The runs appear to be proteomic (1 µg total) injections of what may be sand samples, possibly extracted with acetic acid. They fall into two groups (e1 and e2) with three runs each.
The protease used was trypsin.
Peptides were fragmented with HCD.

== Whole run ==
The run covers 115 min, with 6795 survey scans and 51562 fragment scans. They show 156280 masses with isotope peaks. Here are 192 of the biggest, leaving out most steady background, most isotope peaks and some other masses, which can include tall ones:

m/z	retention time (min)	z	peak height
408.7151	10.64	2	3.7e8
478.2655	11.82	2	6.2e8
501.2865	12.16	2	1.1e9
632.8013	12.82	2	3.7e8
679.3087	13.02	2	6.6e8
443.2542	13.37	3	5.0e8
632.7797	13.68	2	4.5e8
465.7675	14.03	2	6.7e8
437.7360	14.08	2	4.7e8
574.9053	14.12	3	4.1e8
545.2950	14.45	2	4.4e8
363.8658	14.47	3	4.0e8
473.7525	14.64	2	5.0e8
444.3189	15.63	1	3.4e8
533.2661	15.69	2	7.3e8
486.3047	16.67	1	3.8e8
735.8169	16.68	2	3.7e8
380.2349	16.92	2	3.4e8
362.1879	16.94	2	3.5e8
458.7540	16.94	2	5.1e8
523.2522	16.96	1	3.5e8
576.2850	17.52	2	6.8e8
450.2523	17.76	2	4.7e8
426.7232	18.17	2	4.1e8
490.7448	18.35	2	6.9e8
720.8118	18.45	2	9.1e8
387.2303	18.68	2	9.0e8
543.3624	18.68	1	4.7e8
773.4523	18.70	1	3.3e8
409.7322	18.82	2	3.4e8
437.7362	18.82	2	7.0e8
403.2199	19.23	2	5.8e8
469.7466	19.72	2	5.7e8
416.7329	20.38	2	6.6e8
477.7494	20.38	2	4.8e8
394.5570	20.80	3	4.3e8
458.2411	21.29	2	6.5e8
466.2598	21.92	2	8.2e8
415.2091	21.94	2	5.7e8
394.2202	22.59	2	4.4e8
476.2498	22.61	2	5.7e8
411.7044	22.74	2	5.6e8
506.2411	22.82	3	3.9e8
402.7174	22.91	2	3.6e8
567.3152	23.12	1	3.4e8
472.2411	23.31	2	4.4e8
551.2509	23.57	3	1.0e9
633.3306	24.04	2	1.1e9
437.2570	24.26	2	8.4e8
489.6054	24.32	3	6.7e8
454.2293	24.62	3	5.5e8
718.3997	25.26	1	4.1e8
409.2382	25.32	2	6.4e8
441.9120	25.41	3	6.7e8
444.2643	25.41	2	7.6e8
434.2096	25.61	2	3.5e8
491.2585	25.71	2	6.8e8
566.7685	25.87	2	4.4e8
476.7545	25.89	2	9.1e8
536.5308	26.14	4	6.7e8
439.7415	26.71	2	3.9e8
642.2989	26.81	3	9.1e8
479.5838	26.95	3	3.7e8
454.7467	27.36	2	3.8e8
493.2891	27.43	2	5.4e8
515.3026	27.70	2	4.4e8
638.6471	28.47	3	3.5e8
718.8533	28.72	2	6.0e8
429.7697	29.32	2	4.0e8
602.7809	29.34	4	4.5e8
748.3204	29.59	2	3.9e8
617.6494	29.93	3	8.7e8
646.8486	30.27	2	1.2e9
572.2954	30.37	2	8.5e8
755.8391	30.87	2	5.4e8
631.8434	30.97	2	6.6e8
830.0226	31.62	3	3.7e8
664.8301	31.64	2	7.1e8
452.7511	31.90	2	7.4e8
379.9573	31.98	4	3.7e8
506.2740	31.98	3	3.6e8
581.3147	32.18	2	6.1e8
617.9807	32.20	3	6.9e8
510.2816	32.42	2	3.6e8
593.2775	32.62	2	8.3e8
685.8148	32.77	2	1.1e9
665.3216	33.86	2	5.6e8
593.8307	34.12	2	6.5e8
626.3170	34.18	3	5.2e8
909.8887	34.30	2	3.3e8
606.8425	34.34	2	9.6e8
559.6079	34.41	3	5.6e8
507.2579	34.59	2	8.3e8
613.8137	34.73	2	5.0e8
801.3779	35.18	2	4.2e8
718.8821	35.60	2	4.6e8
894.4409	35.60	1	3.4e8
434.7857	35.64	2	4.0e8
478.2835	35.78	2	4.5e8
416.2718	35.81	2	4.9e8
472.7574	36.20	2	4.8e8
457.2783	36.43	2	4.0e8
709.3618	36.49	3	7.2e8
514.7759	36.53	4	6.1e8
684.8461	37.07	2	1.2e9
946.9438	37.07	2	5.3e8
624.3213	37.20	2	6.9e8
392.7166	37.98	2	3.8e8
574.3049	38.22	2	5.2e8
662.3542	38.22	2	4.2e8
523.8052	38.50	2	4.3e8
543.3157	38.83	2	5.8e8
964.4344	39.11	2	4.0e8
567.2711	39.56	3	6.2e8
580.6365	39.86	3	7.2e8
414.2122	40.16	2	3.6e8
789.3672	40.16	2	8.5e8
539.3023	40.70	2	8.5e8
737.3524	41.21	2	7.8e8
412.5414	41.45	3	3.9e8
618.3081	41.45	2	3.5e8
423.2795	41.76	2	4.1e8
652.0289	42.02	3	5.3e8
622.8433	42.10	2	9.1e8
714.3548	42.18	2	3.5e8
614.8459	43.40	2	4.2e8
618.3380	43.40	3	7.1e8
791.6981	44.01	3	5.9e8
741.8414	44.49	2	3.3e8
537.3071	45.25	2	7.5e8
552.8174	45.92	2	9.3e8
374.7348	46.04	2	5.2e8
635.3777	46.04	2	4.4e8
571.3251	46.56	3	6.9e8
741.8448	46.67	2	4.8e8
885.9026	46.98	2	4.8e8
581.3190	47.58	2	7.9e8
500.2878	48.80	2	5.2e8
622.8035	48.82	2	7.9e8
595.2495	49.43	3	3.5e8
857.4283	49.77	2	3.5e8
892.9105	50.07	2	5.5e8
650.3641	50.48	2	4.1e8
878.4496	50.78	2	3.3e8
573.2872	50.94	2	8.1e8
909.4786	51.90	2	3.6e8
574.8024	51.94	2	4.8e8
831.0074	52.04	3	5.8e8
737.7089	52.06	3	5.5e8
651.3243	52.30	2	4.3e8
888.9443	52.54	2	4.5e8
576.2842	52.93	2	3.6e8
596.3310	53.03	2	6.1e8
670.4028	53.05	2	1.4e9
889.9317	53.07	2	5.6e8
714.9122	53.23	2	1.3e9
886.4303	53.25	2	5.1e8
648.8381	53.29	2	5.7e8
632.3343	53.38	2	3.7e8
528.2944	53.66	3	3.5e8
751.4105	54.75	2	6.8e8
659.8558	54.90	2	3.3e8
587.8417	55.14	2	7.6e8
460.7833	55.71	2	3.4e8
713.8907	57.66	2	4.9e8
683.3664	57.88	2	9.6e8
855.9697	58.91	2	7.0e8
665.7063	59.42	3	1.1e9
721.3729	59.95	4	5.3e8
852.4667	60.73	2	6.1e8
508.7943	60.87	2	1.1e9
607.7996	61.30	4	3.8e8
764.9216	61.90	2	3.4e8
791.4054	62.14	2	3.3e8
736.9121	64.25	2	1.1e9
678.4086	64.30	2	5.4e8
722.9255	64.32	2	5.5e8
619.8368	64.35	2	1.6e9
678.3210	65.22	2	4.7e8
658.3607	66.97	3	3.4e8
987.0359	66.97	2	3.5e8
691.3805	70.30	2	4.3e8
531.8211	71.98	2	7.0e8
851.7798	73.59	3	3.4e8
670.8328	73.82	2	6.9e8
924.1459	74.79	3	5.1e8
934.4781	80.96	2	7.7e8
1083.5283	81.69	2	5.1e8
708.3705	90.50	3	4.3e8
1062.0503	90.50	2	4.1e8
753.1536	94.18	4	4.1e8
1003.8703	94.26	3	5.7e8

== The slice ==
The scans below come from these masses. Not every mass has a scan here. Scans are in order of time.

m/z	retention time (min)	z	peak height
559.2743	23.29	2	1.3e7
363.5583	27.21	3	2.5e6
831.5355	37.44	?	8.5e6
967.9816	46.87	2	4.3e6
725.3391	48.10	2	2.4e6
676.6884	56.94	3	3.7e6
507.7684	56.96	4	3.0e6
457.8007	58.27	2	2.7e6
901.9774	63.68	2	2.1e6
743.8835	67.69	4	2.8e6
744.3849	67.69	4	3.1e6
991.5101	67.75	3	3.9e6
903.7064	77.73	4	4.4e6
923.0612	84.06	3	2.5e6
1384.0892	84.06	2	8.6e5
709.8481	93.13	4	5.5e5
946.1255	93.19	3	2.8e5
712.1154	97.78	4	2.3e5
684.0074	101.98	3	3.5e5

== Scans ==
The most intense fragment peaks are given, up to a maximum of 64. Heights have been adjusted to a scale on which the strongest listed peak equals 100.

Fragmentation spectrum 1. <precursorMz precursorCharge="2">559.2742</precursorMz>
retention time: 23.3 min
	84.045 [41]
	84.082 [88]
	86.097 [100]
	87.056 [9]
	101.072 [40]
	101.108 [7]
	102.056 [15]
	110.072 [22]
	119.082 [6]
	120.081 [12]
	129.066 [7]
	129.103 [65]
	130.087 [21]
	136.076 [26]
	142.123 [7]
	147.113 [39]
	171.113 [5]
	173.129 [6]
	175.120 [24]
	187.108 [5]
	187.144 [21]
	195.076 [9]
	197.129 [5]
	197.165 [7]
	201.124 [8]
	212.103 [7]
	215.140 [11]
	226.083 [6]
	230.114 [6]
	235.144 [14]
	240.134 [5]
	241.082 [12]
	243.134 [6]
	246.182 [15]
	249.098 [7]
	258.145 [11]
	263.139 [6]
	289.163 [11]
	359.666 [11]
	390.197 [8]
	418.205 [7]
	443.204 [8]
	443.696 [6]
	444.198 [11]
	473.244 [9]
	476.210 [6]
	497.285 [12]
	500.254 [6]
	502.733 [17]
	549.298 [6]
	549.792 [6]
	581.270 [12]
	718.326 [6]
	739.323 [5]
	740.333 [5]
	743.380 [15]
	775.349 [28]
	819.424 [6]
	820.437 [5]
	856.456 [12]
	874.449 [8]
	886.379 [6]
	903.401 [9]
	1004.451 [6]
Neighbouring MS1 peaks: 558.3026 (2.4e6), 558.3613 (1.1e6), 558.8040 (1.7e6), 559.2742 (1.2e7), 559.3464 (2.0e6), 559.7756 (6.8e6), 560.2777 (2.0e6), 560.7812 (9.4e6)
Proposed peptide: ITQGHYENR (almost certain)
Annotated peaks:
84.045 imm(E-H2O)
86.097 imm(L/I)
87.056 imm(N)
101.072 imm(Q)
102.056 imm(E)
110.072 imm(H)
136.076 imm(Y)
175.120 y1+
187.144 a2+
197.129 b2-H2O+
215.140 b2+
289.163 y2+
359.666 y5++
418.205 y3+
443.204 y7-H2O++
443.696 y7-NH3++
502.733 y8++
581.270 y4+
718.326 y5+
775.349 y6+
886.379 y7-NH3+
903.401 y7+
1004.451 y8+

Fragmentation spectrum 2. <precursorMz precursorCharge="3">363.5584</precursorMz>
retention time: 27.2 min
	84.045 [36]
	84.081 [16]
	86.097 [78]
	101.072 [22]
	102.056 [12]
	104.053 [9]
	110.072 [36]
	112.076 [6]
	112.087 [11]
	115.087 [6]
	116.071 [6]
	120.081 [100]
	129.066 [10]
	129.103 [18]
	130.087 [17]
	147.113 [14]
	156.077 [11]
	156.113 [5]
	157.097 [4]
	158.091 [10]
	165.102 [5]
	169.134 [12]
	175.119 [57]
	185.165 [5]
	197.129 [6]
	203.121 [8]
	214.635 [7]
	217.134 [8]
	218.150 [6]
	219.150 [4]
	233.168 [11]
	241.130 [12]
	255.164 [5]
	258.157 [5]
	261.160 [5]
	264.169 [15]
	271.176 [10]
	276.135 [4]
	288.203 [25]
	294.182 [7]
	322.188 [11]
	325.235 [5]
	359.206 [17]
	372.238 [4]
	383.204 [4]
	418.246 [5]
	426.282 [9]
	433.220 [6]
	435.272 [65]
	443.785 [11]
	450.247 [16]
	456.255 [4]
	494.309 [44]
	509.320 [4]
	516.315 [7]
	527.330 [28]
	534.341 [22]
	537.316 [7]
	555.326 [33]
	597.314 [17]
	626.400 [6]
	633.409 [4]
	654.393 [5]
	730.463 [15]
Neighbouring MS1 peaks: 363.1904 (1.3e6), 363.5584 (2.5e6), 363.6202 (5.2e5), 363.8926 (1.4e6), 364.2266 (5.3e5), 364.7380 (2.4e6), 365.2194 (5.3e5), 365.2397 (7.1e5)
Proposed peptide: TTRPVVFLR (almost certain)
Annotated peaks:
86.097 imm(L/I)
112.087 imm(R-NH3)
120.081 imm(F)
158.091 y1-NH3+
169.134 int PV-CO
175.119 y1+
197.129 int PV
258.157 int TR
261.160 int FL
271.176 y2-NH3+
288.203 y2+
359.206 b3+
418.246 y3-NH3+
435.272 y3+
443.785 y7++
456.255 b4+
494.309 y8++
527.330 a5+
534.341 y4+
537.316 b5-H2O+
555.326 b5+
626.400 a6+
633.409 y5+
654.393 b6+
730.463 y6+

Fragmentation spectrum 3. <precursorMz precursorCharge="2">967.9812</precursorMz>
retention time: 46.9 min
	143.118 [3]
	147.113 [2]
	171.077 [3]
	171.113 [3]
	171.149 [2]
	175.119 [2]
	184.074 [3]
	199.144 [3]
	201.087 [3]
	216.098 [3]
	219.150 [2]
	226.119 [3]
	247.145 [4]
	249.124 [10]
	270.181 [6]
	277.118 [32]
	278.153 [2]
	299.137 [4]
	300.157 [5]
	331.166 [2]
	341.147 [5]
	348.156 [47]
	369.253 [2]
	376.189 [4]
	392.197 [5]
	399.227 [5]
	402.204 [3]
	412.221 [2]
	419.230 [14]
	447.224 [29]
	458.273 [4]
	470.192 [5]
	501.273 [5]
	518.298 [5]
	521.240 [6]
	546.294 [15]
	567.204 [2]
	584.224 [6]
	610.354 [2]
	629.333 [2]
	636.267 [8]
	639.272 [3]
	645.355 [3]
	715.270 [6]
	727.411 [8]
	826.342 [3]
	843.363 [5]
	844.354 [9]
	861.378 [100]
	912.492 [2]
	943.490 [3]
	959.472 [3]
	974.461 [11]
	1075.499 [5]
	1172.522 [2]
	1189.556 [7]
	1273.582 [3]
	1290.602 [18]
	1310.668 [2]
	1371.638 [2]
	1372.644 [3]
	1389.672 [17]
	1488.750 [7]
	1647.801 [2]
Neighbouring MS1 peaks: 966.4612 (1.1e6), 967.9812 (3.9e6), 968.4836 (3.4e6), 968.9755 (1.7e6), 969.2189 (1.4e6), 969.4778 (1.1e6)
Proposed peptide: FEAVVVTNTIPQDENMK (almost certain)
Annotated peaks:
143.118 int AV-CO
147.113 y1+
171.113 int AV
171.149 int VV-CO
199.144 int VV
201.087 int EA
216.098 int TN
226.119 int PQ
249.124 a2+
270.181 int AVV
277.118 b2+
278.153 y2+
300.157 int EAV
341.147 int PQD
348.156 b3+
369.253 int AVVV
392.197 y3+
399.227 int EAVV
419.230 a4+
447.224 b4+
470.192 int PQDE
518.298 a5+
521.240 y4+
546.294 b5+
636.267 y5+
715.270 int PQDENM
843.363 y7-H2O+
844.354 y7-NH3+
861.378 y7+
943.490 b9-H2O+
959.472 parent-NH3++
974.461 y8+
1172.522 y10-NH3+
1189.556 y10+
1273.582 y11-NH3+
1290.602 y11+
1372.644 y12-NH3+
1389.672 y12+
1488.750 y13+

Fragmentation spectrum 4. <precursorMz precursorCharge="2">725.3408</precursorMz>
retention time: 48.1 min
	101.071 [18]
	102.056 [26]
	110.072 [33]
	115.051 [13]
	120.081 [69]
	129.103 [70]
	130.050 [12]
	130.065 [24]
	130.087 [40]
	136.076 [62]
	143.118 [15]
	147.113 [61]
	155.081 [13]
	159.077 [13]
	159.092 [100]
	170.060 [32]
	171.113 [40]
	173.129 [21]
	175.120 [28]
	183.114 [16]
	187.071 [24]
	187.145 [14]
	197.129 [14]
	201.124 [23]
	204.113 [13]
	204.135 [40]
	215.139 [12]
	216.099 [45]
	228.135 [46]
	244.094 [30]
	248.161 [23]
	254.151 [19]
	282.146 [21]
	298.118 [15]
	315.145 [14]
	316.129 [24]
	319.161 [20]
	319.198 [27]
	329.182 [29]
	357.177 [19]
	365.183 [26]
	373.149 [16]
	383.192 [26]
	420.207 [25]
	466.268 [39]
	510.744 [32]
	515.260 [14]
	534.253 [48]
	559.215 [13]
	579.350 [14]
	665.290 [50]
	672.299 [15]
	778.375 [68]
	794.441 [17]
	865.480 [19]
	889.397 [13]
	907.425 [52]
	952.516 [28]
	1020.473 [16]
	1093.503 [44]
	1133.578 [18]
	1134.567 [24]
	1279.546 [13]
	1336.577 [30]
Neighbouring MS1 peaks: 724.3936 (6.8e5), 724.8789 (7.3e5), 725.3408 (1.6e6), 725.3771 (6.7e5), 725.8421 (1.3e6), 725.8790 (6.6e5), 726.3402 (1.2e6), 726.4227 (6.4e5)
Proposed peptide: IGGEWELMNTDGK (almost certain)
Annotated peaks:
102.056 imm(E)
115.051 int GG
129.103 y1-H2O+
130.087 y1-NH3+
143.118 a2+
147.113 y1+
159.077 int GE-CO
159.092 imm(W)
171.113 b2+
187.071 int GE
204.135 y2+
216.099 int NT
228.135 b3+
244.094 int GGE
298.118 int EW-H2O
316.129 int EW
319.161 y3+
329.182 a4+
357.177 b4+
373.149 int GEW
420.207 y4+
534.253 y5+
665.290 y6+
672.299 b6+
778.375 y7+
907.425 y8+
1093.503 y9+
1336.577 y12+

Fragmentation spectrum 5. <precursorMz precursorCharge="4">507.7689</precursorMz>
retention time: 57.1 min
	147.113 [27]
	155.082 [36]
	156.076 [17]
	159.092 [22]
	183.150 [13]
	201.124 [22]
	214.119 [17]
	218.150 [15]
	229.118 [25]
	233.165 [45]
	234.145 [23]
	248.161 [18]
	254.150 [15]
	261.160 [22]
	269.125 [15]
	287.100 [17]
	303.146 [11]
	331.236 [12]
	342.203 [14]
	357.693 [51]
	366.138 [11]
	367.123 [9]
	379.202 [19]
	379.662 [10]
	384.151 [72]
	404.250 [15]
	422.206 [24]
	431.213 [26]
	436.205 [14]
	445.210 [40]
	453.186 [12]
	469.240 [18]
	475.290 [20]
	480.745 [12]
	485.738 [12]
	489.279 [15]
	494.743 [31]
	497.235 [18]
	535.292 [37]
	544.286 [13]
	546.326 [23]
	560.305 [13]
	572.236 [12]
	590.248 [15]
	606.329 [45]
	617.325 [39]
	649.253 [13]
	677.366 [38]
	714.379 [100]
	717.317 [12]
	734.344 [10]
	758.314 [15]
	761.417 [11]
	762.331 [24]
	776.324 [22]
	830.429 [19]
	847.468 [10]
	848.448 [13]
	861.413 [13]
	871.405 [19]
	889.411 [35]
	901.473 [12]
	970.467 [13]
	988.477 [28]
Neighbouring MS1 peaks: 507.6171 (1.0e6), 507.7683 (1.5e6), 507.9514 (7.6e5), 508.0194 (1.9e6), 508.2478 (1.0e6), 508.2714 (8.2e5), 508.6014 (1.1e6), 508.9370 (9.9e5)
Proposed peptide: EWHHWLVVNIPGNDIAK (almost certain)
Annotated peaks:
147.113 y1+
155.082 int PG
159.092 imm(W)
201.124 y2-NH3+
214.119 int VN
218.150 y2+
229.118 int DI
269.125 int PGN
287.100 int GND
331.236 y3+
357.693 y7++
379.662 b5-H2O++
384.151 int PGND
436.205 b6-H2O++
445.210 b6++
453.186 b3+
485.738 b7-H2O++
494.743 b7++
497.235 int PGNDI
560.305 y5+
572.236 b4-H2O+
590.248 b4+
617.325 y6+
714.379 y7+
758.314 b5-H2O+
776.324 b5+
848.448 y15-NH3++
861.413 a6+
871.405 b6-H2O+
889.411 b6+
970.467 b7-H2O+
988.477 b7+
Likely interfering peptide: ANNTIYGLAAGVMTK, 3+, precursor 508.60. Ions: y2+ 248.161, y3+ 379.202, y5+ 535.292, y6+ 606.329, y7+ 677.366, b7+ 734.344, y9+ 847.468

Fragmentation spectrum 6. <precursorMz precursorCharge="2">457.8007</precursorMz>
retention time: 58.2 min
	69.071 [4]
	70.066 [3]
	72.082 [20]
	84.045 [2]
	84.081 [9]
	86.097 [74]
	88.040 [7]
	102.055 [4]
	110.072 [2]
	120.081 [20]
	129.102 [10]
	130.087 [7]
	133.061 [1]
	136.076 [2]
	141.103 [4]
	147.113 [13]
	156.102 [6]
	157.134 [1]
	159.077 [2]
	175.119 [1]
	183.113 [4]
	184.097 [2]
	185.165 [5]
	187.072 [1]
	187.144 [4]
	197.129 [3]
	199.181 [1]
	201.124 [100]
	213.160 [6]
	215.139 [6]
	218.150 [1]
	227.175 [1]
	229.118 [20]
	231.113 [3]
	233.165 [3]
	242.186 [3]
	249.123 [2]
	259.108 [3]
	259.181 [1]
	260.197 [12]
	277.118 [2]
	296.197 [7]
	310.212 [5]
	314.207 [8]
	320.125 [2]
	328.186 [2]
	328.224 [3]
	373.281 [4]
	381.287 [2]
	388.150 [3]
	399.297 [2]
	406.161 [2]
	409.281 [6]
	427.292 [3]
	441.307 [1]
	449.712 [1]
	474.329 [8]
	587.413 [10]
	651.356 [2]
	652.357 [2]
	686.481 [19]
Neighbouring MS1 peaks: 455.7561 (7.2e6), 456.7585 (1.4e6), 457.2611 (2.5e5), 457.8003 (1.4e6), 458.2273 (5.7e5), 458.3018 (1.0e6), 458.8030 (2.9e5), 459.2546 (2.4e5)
Proposed peptide: DIVLTILK (almost certain)
Annotated peaks:
72.082 imm(V)
84.081 imm(K-NH3)
86.097 imm(L/I)
88.040 a1+
129.102 y1-H2O+
130.087 y1-NH3+
147.113 y1+
185.165 int IV-CO
187.144 int LT-CO
197.129 int LT-H2O
199.181 int IL-CO
201.124 a2+
213.160 int IV
215.139 int LT
227.175 int IL
229.118 b2+
242.186 y2-H2O+
260.197 y2+
296.197 int VLT-H2O
310.212 int LTI-H2O
314.207 int VLT
328.186 b3+
328.224 int LTI
373.281 y3+
427.292 int IVLT
441.307 int LTIL
474.329 y4+
587.413 y5+
686.481 y6+

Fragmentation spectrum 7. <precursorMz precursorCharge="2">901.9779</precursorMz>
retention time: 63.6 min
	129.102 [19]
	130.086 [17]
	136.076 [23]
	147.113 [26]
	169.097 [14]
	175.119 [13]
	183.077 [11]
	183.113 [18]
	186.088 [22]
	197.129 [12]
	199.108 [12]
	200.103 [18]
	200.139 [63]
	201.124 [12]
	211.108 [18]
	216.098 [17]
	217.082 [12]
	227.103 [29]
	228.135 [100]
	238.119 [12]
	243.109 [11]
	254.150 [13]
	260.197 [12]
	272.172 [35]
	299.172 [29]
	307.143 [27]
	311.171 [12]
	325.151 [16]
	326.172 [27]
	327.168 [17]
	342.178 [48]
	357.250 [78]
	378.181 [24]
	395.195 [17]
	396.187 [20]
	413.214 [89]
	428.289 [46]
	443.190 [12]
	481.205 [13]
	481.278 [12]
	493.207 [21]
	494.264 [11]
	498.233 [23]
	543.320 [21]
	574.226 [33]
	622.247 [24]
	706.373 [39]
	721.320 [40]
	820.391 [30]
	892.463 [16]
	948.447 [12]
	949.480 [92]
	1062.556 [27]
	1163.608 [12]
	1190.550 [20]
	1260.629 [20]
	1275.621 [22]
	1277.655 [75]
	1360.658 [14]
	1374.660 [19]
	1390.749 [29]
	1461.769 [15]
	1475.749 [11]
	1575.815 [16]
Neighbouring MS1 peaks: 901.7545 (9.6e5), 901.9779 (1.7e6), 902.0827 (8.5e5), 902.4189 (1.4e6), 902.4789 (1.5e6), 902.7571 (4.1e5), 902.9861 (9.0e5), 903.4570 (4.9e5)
Proposed peptide: NLNAINTIGWYDAPLK (almost certain)
Annotated peaks:
129.102 y1-H2O+
130.086 y1-NH3+
136.076 imm(Y)
147.113 y1+
169.097 int AP
186.088 int NA
200.139 a2+
211.108 b2-NH3+
216.098 int NT
228.135 b2+
260.197 y2+
299.172 int LNA
325.151 b3-NH3+
342.178 b3+
357.250 y3+
396.187 b4-NH3+
413.214 b4+
428.289 y4+
543.320 y5+
706.373 y6+
892.463 y7+
949.480 y8+
1062.556 y9+
1163.608 y10+
1260.629 b11+
1277.655 y11+
1390.749 y12+
1461.769 y13+
1575.815 y14+

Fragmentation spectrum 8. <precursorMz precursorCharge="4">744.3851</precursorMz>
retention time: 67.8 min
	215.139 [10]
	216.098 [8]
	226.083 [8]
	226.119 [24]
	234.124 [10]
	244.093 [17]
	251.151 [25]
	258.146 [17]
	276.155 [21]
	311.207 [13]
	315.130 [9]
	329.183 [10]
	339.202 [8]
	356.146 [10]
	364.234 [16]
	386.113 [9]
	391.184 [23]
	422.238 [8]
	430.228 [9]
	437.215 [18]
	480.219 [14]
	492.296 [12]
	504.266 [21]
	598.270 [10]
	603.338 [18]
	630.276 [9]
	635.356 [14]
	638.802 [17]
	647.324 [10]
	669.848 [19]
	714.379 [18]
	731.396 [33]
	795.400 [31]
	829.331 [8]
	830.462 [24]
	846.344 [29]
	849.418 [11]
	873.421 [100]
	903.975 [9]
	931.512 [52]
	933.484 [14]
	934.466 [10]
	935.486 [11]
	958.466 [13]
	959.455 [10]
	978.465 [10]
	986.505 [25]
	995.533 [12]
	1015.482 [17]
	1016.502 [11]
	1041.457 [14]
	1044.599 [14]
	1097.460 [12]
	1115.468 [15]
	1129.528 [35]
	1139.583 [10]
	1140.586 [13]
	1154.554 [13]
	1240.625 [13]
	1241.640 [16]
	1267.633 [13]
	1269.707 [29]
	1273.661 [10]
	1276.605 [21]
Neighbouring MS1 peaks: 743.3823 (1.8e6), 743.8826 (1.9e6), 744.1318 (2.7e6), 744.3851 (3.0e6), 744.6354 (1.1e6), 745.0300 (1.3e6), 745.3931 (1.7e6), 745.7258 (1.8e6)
Proposed peptide: LHIQSTDYGNFLANEPGAITVQVIDEK isolated at M+2 (almost certain)
Annotated peaks:
215.139 int IT
216.098 int QS
226.083 int NE-H2O
226.119 int PGA
244.093 int NE
251.151 b2+
258.146 y2-H2O+
276.155 y2+
315.130 int ANE
329.183 int IQS
339.202 int PGAI
364.234 b3+
391.184 y3+
430.228 int IQST
492.296 b4+
504.266 y4+
603.338 y5+
635.356 y12++
638.802 b11++
731.396 y6+
795.400 b7+
830.462 y7+
931.512 y8+
958.466 b8+
1015.482 b9+
1044.599 y9+
1129.528 b10+
1269.707 y12+
1276.605 b11+

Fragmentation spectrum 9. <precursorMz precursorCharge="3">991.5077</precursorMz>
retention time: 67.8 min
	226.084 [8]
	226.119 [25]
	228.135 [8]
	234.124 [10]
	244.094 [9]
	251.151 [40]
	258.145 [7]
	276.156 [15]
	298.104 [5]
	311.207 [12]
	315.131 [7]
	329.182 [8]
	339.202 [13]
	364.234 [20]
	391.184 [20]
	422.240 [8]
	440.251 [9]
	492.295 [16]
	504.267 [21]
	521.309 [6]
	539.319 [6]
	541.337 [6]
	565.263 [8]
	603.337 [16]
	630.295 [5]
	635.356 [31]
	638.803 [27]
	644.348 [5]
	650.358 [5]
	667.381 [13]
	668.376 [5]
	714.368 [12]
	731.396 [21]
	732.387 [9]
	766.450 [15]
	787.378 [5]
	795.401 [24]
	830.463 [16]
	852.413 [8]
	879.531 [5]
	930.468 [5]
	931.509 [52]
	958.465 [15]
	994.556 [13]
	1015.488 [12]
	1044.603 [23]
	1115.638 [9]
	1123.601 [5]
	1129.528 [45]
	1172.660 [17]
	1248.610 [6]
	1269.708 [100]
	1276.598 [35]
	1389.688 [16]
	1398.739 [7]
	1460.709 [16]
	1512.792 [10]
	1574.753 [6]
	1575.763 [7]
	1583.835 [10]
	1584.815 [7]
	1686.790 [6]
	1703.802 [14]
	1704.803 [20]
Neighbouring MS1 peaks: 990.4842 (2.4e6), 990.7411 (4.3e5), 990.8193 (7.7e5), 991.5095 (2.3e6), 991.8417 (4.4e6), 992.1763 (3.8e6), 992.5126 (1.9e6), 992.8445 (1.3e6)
Proposed peptide: LHIQSTDYGNFLANEPGAITVQVIDEK (almost certain)
Annotated peaks:
226.084 int NE-H2O
226.119 int PGA
228.135 int VQ
244.094 int NE
251.151 b2+
258.145 y2-H2O+
276.156 y2+
315.131 int ANE
329.182 int IQS
339.202 int PGAI
364.234 b3+
391.184 y3+
440.251 int PGAIT
492.295 b4+
504.267 y4+
539.319 int PGAITV
565.263 b10++
603.337 y5+
630.295 b11-NH3++
635.356 y12++
638.803 b11++
714.368 y6-NH3+
731.396 y6+
795.401 b7+
830.463 y7+
852.413 b15++
930.468 a8+
931.509 y8+
958.465 b8+
1015.488 b9+
1044.603 y9+
1115.638 y10+
1129.528 b10+
1172.660 y11+
1248.610 a11+
1269.708 y12+
1276.598 b11+
1389.688 b12+
1398.739 y13+
1460.709 b13+
1512.792 y14+
1574.753 b14+
1575.763 b14+ iso1
1583.835 y15+
1686.790 b15-NH3+
1703.802 b15+
1704.803 b15+ iso1

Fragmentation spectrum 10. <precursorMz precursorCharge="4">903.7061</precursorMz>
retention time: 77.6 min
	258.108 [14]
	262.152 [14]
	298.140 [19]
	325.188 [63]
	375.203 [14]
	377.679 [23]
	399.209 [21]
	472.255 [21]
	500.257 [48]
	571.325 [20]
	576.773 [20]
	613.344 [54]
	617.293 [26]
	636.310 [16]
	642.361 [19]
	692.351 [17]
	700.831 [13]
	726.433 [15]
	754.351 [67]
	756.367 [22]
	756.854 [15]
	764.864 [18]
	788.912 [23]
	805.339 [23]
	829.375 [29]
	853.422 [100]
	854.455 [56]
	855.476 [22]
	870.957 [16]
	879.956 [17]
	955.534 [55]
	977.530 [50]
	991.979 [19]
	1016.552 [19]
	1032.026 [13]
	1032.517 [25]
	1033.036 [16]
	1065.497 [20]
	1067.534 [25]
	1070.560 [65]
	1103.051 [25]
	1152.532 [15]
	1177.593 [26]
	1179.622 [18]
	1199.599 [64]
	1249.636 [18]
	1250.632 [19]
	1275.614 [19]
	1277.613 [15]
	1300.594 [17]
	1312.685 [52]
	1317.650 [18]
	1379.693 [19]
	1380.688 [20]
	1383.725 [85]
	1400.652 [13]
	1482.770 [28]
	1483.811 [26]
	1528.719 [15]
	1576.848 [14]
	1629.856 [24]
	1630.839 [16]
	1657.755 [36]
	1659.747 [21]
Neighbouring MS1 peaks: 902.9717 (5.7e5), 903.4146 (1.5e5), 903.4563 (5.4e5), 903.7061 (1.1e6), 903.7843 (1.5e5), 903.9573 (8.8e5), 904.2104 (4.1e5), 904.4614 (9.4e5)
Proposed peptide: PAETAFHVPSDFTQEPVQFVALEDTGAILTHSR isolated at M+1 (highly likely)
Annotated peaks:
258.108 int QE
262.152 y2+
298.140 b3+
325.188 int PVQ
375.203 int VQF
377.679 b7++
399.209 y3+
472.255 int PVQF
500.257 y4+
571.325 int PVQFV
576.773 b11++
613.344 y5+
617.293 b6+
642.361 int PVQFVA
700.831 b13++
726.433 y6+
754.351 b7+
764.864 b14++
829.375 b15++
853.422 b8+
870.957 y16-NH3++
955.534 y9+
977.530 y18++
1033.036 y19-H2O++
1070.560 y10+
1152.532 b11+
1199.599 y11+
1312.685 y12+
1379.693 y25++
1383.725 y13+
1400.652 b13+
1482.770 y14+
1528.719 b14+
1629.856 y15+
1657.755 b15+

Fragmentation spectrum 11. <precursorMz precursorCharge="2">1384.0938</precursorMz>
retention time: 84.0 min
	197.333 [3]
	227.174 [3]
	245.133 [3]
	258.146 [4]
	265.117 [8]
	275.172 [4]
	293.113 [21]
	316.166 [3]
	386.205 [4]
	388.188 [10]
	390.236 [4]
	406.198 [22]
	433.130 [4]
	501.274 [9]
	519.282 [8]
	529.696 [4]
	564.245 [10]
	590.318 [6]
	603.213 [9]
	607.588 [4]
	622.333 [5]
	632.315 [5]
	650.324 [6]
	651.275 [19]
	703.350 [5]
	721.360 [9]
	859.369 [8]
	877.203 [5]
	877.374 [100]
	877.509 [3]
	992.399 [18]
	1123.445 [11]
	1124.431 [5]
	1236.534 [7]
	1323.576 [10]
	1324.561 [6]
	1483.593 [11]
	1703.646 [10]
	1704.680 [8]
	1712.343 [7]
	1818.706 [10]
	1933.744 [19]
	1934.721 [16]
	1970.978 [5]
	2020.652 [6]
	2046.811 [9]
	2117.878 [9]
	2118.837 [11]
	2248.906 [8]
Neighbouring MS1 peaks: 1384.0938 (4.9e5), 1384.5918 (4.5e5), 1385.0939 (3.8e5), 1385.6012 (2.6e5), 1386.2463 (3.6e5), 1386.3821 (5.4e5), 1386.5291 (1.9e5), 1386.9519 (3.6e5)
Proposed peptide: EYLLMAIDDGYC[Carbamidomethyl]SLMDPESC[Carbamidomethyl]EQK (almost certain)
Annotated peaks:
227.174 int LL
245.133 int LM
258.146 y2-NH3+
265.117 a2+
275.172 y2+
293.113 b2+
386.205 y3-H2O+
388.188 b3-H2O+
406.198 b3+
501.274 b4-H2O+
519.282 b4+
564.245 y4+
603.213 int PESC[Carbamidomethyl]E
632.315 b5-H2O+
650.324 b5+
651.275 y5+
703.350 b6-H2O+
721.360 b6+
859.369 y7-H2O+
877.374 y7+
992.399 y8+
1123.445 y9+
1236.534 y10+
1323.576 y11+
1483.593 y12+
1818.706 y15+
1933.744 y16+
2046.811 y17+
2117.878 y18+
2248.906 y19+

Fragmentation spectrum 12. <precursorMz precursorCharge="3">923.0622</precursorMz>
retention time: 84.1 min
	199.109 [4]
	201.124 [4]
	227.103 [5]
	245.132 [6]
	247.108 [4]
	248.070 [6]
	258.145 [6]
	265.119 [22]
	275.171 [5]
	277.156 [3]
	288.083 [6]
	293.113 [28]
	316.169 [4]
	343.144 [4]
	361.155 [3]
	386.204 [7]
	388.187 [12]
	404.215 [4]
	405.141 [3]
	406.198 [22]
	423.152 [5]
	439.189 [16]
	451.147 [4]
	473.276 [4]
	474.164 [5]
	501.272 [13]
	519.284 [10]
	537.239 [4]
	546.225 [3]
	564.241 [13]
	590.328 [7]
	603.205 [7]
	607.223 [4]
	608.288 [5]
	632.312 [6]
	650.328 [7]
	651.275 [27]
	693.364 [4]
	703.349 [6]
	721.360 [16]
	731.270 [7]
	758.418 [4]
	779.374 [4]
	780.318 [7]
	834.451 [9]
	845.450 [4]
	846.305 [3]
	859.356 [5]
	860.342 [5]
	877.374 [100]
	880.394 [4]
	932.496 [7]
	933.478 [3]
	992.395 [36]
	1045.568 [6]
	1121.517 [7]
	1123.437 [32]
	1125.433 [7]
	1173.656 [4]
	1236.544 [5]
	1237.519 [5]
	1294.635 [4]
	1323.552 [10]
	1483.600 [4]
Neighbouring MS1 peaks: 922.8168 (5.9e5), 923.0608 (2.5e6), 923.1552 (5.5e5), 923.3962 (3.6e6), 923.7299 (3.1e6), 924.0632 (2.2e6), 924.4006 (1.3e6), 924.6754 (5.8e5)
The same neutral mass as scan 11, at another charge and at about the same time. Shared peaks include that scan's y2+, y4+, y5+, y7+, y8+, y9+, y11+ and y12+.
Proposed peptide: EYLLMAIDDGYC[Carbamidomethyl]SLMDPESC[Carbamidomethyl]EQK (almost certain)
Annotated peaks:
199.109 int PE-CO
201.124 int SL
227.103 int PE
245.132 int LM
248.070 int C[Carbamidomethyl]S
258.145 y2-NH3+
265.119 a2+
275.171 y2+
277.156 int YL
288.083 int DDG
293.113 b2+
316.169 int LMA
343.144 int C[Carbamidomethyl]SL-H2O
361.155 int C[Carbamidomethyl]SL
386.204 y3-H2O+
388.187 b3-H2O+
404.215 y3+
406.198 b3+
439.189 y7++
451.147 int DDGY
474.164 int PESC[Carbamidomethyl]
501.272 b4-H2O+
519.284 b4+
546.225 y4-H2O+
564.241 y4+
603.205 int PESC[Carbamidomethyl]E
632.312 b5-H2O+
650.328 b5+
651.275 y5+
693.364 a6+
703.349 b6-H2O+
721.360 b6+
731.270 int PESC[Carbamidomethyl]EQ
780.318 y6+
834.451 b7+
859.356 y7-H2O+
860.342 y7-NH3+
877.374 y7+
992.395 y8+
1121.517 b10+
1123.437 y9+
1323.552 y11+
1483.600 y12+

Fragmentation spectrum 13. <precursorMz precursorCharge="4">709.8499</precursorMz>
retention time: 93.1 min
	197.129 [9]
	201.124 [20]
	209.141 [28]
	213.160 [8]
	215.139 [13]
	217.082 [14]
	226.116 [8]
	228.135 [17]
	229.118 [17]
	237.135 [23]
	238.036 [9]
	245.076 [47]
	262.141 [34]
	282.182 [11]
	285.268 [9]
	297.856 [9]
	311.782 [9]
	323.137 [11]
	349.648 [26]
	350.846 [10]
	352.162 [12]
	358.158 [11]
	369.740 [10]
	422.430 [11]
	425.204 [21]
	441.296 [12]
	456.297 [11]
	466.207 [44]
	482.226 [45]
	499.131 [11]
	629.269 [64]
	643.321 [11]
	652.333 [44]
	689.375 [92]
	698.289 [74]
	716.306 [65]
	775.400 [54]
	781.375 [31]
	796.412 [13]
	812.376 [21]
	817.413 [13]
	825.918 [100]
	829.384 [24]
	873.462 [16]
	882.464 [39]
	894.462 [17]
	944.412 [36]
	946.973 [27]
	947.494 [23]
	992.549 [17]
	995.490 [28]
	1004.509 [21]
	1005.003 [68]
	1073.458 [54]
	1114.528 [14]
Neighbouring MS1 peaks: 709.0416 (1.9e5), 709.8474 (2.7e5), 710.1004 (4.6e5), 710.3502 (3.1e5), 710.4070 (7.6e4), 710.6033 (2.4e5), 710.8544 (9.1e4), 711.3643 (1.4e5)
Proposed peptide: HVDNYSIDELTGDIRDVIEGLGYDK (almost certain)
Annotated peaks:
197.129 int LT-H2O
201.124 int SI
209.141 a2+
213.160 int VI
215.139 int LT
217.082 int DE-CO
228.135 int GLG
229.118 int ID
237.135 b2+
245.076 int DE
262.141 y2+
349.648 b6-H2O++
352.162 b3+
425.204 y3+
466.207 b4+
482.226 y4+
629.269 b5+
652.333 y6+
689.375 y12++
698.289 b6-H2O+
716.306 b6+
775.400 y14++
781.375 y7+
817.413 y15-NH3++
825.918 y15++
829.384 b7+
873.462 y16-H2O++
882.464 y16++
894.462 y8+
944.412 b8+
995.490 y18-H2O++
1004.509 y18++
1073.458 b9+

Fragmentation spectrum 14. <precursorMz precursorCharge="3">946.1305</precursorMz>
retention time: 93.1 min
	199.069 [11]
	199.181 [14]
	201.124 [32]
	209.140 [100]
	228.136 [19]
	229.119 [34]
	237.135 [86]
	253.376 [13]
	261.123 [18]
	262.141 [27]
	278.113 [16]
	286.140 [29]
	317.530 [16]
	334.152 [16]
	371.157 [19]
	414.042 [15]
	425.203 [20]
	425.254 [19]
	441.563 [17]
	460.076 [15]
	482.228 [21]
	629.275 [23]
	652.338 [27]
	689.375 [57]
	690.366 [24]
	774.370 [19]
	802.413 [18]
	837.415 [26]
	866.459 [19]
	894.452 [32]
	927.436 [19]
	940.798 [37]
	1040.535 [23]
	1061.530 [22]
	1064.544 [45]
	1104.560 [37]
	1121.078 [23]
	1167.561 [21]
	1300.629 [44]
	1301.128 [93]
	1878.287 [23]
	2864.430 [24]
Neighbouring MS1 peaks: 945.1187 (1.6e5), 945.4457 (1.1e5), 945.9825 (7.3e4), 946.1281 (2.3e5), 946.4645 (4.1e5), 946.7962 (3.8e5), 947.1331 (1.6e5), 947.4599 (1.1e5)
Same neutral mass as scan 13, at another charge and at about the same time. The peaks in common include that scan's b2+, b5+, y2+, y3+, y4+, y6+, y8+ and y12++.
Proposed peptide: HVDNYSIDELTGDIRDVIEGLGYDK (highly likely)
Annotated peaks:
201.124 int SI
209.140 a2+
228.136 int GLG
229.119 int ID
237.135 b2+
262.141 y2+
278.113 int NY
286.140 int GDI
334.152 b3-H2O+
425.203 y3+
482.228 y4+
629.275 b5+
652.338 y6+
689.375 y12++
894.452 y8+
1104.560 y20++
1300.629 y23++
1301.128 y23++ iso1

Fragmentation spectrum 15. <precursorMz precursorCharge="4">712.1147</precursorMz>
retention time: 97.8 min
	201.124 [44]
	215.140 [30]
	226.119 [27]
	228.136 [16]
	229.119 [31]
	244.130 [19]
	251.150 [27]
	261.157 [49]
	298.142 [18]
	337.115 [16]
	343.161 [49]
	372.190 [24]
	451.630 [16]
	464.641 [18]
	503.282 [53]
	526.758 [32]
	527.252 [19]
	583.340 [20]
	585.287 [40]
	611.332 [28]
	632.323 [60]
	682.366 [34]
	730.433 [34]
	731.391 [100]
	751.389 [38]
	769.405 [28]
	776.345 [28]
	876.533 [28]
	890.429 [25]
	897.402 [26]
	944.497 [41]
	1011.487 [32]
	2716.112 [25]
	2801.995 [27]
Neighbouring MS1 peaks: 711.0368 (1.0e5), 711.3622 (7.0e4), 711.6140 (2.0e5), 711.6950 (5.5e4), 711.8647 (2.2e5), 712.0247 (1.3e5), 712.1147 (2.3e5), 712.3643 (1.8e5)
Proposed peptide: LHFNVASMTSVLNDIEQNVVELENK isolated at M+2 (highly likely)
Annotated peaks:
201.124 int DI-CO
228.136 int LN
229.119 int DI
244.130 y2-NH3+
251.150 b2+
261.157 y2+
343.161 int LND
372.190 y3-H2O+
503.282 y4+
585.287 b11-H2O++
611.332 b5+
632.323 y5+
682.366 b6+
731.391 y6+
751.389 b7-H2O+
769.405 b7+
944.497 y8+

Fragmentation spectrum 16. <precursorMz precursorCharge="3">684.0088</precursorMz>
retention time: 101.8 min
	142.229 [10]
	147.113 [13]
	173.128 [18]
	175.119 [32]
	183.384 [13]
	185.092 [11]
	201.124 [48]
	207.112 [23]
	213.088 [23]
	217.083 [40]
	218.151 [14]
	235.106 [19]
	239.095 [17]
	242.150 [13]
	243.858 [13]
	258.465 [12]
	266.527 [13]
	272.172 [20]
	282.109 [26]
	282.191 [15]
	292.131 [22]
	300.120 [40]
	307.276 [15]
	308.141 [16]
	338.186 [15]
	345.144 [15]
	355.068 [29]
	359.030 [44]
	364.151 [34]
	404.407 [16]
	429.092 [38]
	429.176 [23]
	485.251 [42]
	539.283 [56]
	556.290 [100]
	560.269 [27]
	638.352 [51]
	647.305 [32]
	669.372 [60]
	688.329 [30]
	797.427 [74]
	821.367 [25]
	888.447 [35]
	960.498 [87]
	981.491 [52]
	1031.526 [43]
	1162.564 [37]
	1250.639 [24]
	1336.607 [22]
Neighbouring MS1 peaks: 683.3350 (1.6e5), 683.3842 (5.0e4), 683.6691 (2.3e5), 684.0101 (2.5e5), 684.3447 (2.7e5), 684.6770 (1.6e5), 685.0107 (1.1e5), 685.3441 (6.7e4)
Proposed peptide: ISPDSFIQMAYQLAFYR (almost certain)
Annotated peaks:
173.128 a2+
175.119 y1+
185.092 int SP
201.124 b2+
207.112 int SF-CO
213.088 int PD
235.106 int SF
242.150 int IQ
282.109 int SPD-H2O
292.131 int YQ
300.120 int SPD
338.186 y2+
485.251 y3+
556.290 y4+
560.269 int PDSFI
647.305 b6+
669.372 y5+
688.329 int PDSFIQ
797.427 y6+
888.447 b8+
960.498 y7+
1031.526 y8+
1162.564 y9+

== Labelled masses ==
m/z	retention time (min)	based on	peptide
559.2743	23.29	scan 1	ITQGHYENR
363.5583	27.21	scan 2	TTRPVVFLR
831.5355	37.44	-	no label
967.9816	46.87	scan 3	FEAVVVTNTIPQDENMK
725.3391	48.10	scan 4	IGGEWELMNTDGK
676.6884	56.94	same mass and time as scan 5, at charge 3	EWHHWLVVNIPGNDIAK
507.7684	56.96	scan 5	EWHHWLVVNIPGNDIAK
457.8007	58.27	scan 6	DIVLTILK
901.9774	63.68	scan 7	NLNAINTIGWYDAPLK
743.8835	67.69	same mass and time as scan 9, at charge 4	LHIQSTDYGNFLANEPGAITVQVIDEK
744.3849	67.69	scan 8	LHIQSTDYGNFLANEPGAITVQVIDEK isolated at M+2
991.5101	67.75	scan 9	LHIQSTDYGNFLANEPGAITVQVIDEK
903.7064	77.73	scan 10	PAETAFHVPSDFTQEPVQFVALEDTGAILTHSR isolated at M+1
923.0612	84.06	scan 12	EYLLMAIDDGYC[Carbamidomethyl]SLMDPESC[Carbamidomethyl]EQK
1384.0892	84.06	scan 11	EYLLMAIDDGYC[Carbamidomethyl]SLMDPESC[Carbamidomethyl]EQK
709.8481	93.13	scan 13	HVDNYSIDELTGDIRDVIEGLGYDK
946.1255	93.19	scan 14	HVDNYSIDELTGDIRDVIEGLGYDK
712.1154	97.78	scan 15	LHFNVASMTSVLNDIEQNVVELENK isolated at M+2
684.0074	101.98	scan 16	ISPDSFIQMAYQLAFYR